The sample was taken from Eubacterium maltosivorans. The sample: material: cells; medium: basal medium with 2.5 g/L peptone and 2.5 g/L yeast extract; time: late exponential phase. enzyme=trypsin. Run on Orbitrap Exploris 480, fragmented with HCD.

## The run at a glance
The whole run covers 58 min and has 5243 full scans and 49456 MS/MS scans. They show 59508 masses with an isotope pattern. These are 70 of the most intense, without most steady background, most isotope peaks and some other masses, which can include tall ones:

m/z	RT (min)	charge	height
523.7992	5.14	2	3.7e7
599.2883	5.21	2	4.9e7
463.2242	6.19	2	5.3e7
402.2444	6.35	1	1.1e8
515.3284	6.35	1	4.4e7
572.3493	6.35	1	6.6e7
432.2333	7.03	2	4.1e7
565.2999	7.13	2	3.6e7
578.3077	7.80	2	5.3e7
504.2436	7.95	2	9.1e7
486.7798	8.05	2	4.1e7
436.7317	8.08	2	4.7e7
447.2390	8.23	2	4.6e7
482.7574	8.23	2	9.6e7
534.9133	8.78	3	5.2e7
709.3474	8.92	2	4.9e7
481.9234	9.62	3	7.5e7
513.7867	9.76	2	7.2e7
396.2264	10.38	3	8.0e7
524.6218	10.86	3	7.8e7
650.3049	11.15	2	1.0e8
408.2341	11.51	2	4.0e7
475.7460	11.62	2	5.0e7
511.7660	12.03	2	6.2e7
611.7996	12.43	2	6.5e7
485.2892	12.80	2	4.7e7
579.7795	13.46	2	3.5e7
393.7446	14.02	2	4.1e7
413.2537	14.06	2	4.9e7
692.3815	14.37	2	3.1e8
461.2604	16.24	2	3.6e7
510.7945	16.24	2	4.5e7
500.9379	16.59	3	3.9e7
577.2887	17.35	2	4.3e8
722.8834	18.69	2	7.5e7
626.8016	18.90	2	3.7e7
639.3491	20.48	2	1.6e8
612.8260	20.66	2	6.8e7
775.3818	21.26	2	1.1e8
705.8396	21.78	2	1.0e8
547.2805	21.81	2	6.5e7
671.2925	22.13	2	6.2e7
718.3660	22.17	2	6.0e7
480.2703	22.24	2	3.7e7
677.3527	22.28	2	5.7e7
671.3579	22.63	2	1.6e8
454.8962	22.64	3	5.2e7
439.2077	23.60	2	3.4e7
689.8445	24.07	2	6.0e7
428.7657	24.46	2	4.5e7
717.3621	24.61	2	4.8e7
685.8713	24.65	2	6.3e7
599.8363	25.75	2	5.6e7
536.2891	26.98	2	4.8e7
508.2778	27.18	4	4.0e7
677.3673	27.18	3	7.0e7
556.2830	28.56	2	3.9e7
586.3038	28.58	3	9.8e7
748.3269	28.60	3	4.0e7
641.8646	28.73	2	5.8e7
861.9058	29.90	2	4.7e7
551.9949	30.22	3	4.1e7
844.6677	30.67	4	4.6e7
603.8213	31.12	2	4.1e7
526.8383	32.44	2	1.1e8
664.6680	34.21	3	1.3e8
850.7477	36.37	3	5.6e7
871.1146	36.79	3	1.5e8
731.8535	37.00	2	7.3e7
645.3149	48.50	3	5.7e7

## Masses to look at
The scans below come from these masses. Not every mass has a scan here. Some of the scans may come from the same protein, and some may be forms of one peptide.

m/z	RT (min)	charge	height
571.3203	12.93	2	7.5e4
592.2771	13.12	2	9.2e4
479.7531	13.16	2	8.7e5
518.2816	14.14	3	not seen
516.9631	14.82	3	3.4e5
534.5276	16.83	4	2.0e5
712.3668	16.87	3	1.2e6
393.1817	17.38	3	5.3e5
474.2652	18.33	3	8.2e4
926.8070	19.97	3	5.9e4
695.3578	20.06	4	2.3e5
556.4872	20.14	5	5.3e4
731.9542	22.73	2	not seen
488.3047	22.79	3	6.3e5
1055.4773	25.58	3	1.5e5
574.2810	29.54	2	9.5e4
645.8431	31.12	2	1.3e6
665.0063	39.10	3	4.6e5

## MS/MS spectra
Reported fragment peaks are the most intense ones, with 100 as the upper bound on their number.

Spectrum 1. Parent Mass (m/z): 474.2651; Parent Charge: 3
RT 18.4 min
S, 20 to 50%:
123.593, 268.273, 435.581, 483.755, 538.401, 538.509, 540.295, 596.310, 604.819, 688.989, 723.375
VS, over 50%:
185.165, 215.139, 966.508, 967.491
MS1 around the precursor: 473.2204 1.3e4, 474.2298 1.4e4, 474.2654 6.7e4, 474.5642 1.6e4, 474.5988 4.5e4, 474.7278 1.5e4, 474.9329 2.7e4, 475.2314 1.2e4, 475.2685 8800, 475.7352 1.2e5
Top hit: VLEISGVGYRAEK - 0.90
Peak annotations:
a2 185.165
y9^2 483.755
y10^2 540.295
y11-NH3^2 596.310
y11^2 604.819
y6 723.375
y9 966.508

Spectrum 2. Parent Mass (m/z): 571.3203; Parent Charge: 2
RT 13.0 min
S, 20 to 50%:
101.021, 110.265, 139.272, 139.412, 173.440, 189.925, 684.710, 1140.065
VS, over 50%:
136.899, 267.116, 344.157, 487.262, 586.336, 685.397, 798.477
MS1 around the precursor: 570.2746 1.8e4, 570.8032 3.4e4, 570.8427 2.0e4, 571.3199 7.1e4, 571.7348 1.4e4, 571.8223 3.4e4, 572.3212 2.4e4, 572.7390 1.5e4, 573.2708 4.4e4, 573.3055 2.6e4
Top hit: SGAQIVVGTPGR - 0.90
Peak annotations:
b4 344.157
y5 487.262
y6 586.336
y7 685.397
y8 798.477

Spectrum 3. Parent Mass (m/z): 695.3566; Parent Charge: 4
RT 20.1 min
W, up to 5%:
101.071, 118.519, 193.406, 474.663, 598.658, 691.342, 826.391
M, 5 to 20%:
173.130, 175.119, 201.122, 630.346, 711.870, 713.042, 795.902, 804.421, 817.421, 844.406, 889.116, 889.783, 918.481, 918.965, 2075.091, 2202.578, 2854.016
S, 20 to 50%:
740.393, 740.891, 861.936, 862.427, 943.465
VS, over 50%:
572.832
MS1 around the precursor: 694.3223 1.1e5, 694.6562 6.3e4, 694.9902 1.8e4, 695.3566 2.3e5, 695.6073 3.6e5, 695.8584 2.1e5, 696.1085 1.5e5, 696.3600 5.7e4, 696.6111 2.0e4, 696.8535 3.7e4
Top hit: LSEDAKEAVIDQGYDPSYGARPLKR - 0.90
Peak annotations:
imm. Q 101.071
a2 173.130
y1 175.119
b2 201.122
y10^2 572.832
y11^2 630.346
y12^2 711.870
y13^2 740.393
y13^2+i 740.891
y14-NH3^2 795.902
y14^2 804.421
b8-H2O 826.391
b8 844.406
y15^2 861.936
y24^3 889.116
y16^2 918.481
b9 943.465

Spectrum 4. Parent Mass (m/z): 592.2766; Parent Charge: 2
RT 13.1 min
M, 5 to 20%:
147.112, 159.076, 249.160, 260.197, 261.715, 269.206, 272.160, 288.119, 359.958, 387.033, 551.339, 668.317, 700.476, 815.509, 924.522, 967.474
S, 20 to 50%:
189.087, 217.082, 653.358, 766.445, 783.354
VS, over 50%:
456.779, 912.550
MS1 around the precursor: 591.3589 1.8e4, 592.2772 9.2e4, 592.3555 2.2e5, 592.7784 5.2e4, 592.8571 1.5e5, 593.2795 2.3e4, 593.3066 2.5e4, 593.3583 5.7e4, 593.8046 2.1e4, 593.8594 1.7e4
Top hit: SEALDSGDYVK - 0.99
Peak annotations:
y1 147.112
a2 189.087
b2 217.082
b3 288.119
y6 668.317
y7 783.354
y9 967.474

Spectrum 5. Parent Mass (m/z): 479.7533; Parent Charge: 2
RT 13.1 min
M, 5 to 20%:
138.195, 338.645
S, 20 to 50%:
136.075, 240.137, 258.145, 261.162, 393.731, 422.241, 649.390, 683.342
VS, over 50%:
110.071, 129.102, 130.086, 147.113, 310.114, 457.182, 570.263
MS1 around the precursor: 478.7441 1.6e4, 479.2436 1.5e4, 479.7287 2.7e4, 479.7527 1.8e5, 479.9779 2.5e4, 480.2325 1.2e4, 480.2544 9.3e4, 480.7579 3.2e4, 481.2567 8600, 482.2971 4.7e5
Top hit: DGHFIIEK - 0.99
Peak annotations:
imm. H 110.071
y1-H2O 129.102
y1-NH3 130.086
y1 147.113
y2-H2O 258.145
int FI 261.162
b3 310.114
y6^2 393.731
y7^2 422.241
b4 457.182
b5 570.263
y5 649.390
b6 683.342

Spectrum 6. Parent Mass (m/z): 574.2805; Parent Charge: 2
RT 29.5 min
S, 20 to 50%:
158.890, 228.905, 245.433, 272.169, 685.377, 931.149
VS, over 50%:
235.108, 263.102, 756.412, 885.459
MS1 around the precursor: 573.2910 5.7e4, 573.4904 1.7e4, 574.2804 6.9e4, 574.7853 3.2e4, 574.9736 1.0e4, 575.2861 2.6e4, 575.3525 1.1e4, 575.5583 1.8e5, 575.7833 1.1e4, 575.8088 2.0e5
Top hit: DFEAGGWIPR - 0.90
Peak annotations:
a2 235.108
b2 263.102
y2 272.169
y6 685.377
y7 756.412
y8 885.459

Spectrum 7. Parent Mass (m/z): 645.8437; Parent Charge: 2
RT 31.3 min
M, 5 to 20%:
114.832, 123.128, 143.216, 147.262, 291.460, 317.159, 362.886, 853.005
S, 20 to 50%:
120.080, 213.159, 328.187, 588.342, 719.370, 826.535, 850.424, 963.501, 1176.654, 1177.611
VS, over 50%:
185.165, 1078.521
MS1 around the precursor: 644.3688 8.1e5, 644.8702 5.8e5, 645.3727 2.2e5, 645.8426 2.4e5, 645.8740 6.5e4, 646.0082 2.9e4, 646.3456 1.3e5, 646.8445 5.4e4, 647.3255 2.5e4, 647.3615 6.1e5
Top hit: IVDLMMAELQK - 0.99
Peak annotations:
a2 185.165
b2 213.159
b3 328.187
y5 588.342
y6 719.370
y7 850.424
y8 963.501
y9 1078.521
y10 1177.611

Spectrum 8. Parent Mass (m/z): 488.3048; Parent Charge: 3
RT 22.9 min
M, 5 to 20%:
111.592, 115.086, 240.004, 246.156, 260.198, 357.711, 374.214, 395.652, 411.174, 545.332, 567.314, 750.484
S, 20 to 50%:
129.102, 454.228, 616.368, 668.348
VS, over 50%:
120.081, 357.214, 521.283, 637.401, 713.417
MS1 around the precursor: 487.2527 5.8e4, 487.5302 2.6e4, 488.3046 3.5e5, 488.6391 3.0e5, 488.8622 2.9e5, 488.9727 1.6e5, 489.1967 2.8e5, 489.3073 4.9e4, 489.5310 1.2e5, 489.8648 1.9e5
Top hit: IGKAPVAIPAGVEIK - 0.90
Peak annotations:
y1-H2O 129.102
y2 260.198
y7^2 357.214
int PAGVE 454.228
y5 545.332
int PAGVEI 567.314
y6 616.368
b7 637.401
y7 713.417
b8 750.484

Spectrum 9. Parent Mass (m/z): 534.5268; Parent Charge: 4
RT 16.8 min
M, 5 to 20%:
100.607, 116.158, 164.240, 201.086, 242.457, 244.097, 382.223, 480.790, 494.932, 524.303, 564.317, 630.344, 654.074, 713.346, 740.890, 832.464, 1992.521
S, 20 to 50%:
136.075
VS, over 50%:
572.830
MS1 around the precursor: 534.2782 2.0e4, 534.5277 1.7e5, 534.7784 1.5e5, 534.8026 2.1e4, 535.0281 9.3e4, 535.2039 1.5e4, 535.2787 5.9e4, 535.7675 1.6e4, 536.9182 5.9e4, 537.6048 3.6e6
Against scan 3, the neutral mass is about 643.32 Da lighter. The peaks in common include that scan's y10^2 and y11^2. Moved by the same mass: scan 3's b8 to 201.086 (b2 here).
Top hit: EAVIDQGYDPSYGARPLKR - 0.90
Peak annotations:
imm. Y 136.075
b2 201.086
y10^3 382.223
y8^2 480.790
y9^2 524.303
y10-NH3^2 564.317
y10^2 572.830
y11^2 630.344
b7 713.346

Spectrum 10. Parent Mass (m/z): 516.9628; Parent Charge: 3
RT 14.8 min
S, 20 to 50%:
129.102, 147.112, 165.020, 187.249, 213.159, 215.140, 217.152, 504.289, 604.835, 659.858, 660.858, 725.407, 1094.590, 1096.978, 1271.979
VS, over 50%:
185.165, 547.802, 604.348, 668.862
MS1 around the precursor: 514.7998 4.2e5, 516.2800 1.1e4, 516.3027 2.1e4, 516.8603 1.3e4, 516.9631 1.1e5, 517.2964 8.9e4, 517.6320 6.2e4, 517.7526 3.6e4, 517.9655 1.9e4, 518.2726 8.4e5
Compared with scan 1, this peptide measures about 128.09 Da heavier. Shifted by that mass, divided by the ion's charge: scan 1's y9 to 1094.590 (y10 here), y9^2 to 547.802 (y10^2 here), y10^2 to 604.348 (y11^2 here), y11^2 to 668.862 (y12^2 here).
Top hit: VLEISGVGYRAEKK - 0.90
Peak annotations:
y1-H2O 129.102
y1 147.112
a2 185.165
b2 213.159
y9^2 504.289
y10^2 547.802
y11^2 604.348
y12-H2O^2 659.858
y12^2 668.862
y13^2 725.407
y10 1094.590

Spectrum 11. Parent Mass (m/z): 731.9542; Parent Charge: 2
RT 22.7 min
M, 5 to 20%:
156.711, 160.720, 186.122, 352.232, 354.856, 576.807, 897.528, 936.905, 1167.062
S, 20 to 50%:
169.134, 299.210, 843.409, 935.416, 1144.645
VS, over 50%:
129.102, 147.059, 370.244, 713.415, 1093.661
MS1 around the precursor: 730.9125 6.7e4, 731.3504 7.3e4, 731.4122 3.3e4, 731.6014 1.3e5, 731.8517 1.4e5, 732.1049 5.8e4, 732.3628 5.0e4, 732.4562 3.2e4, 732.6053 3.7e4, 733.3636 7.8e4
Top hit: IGKAPVAIPAGVEIK - 0.90
Peak annotations:
y1-H2O 129.102
int GK 186.122
b3 299.210
b4-H2O 352.232
b4 370.244
y7 713.415
y9 897.528
y11 1093.661

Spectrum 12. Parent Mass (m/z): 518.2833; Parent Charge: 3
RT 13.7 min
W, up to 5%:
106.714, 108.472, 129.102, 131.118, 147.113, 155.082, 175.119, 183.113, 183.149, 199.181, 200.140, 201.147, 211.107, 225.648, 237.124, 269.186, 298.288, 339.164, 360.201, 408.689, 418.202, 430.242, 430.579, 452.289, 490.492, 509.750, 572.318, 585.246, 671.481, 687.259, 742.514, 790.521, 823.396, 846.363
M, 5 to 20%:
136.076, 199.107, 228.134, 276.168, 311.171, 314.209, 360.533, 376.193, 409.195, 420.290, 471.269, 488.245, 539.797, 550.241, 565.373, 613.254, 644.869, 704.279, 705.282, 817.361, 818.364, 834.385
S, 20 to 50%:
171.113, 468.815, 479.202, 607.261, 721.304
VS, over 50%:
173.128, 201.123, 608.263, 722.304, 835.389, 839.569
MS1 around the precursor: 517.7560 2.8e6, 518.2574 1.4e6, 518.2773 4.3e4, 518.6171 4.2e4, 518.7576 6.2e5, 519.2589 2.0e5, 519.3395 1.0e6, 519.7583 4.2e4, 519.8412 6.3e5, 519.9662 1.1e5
Top hit: none found
Seems to contain ions of: SLLNGACGGSR (2+), giving y1 175.119, b2 201.123, b3 314.209, y4 376.193, y5 479.202, y6 550.241, y7 607.261, y8 721.304, y9 834.385

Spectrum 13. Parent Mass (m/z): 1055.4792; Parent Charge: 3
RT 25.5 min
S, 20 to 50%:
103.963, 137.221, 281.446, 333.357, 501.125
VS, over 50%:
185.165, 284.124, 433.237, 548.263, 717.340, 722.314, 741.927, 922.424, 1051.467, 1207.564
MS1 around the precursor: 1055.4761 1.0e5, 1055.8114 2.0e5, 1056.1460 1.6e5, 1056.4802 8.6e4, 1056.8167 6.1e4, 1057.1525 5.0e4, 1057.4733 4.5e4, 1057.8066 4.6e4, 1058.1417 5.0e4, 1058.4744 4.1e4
Top hit: LVM[+15.9949]NLGYSHPVEMEDPEGVETVC[+71.0371]DGQTK - 0.20; LVMNLGYSHPVEM[+15.9949]EDPEGVETVC[+71.0371]DGQTK - 0.15
The peaks do not settle the modification site.
Peak annotations, taking the likeliest candidate:
a2 185.165
int PEG 284.124
y4 433.237
y5 548.263
y13^2 717.340
y6 722.314
y8 922.424
y9 1051.467
y11 1207.564

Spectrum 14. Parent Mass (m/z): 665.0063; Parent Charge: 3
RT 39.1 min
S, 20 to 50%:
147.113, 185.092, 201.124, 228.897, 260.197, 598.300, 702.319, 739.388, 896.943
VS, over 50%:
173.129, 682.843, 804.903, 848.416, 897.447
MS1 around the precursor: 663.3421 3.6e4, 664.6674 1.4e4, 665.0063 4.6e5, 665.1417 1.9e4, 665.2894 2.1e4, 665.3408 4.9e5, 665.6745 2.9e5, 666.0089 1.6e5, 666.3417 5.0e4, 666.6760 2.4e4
Top hit: ISPSMLSADFANLDRDLK - 0.90
Peak annotations:
y1 147.113
a2 173.129
int SP 185.092
b2 201.124
y2 260.197
y16^3 598.300
y12^2 682.843
y13^2 739.388
y14^2 804.903
y15^2 848.416
y16^2 896.943
y16^2+i 897.447

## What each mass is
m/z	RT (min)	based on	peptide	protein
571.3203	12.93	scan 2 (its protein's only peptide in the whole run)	SGAQIVVGTPGR	RNA helicase (A0A2A5T8C3) (rests on one peptide)
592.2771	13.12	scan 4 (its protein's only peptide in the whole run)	SEALDSGDYVK	DUF2284 domain-containing protein (A0A4P9CB77) (rests on one peptide)
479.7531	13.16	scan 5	DGHFIIEK	clpB
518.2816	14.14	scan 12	no label	-
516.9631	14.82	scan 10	VLEISGVGYRAEKK	rplF
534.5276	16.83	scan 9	EAVIDQGYDPSYGARPLKR	clpB
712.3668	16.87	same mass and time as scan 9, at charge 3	EAVIDQGYDPSYGARPLKR	clpB
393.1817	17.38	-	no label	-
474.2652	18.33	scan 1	VLEISGVGYRAEK	rplF
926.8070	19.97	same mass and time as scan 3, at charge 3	LSEDAKEAVIDQGYDPSYGARPLKR	clpB
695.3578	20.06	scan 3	LSEDAKEAVIDQGYDPSYGARPLKR	clpB
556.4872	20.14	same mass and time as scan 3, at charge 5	LSEDAKEAVIDQGYDPSYGARPLKR	clpB
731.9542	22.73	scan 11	IGKAPVAIPAGVEIK	rplF
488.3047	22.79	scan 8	IGKAPVAIPAGVEIK	rplF
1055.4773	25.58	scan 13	LVM[+15.9949]NLGYSHPVEMEDPEGVETVC[+71.0371]DGQTK (only a guess)	rplF, if the peptide is right
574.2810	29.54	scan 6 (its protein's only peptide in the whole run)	DFEAGGWIPR	YbhB/YbcL family Raf kinase inhibitor-like protein (A0A4P9CCA2) (rests on one peptide)
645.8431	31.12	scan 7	IVDLMMAELQK	clpB
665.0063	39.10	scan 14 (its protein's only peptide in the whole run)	ISPSMLSADFANLDRDLK	rpe (rests on one peptide)

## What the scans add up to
- Scans 1, 8, 10 and 11: 3 peptides of Large ribosomal subunit protein uL6 (rplF, A0A4P9C8I4). These scans cover residues 4-18 and 86-99 of its 177 residues. Scan 13 may belong here too.
- Scans 3, 5, 7 and 9: 4 peptides of Chaperone protein ClpB (clpB, A0A4P9C3N4). These scans cover residues 784-794, 805-829 and 860-867 of its 867 residues.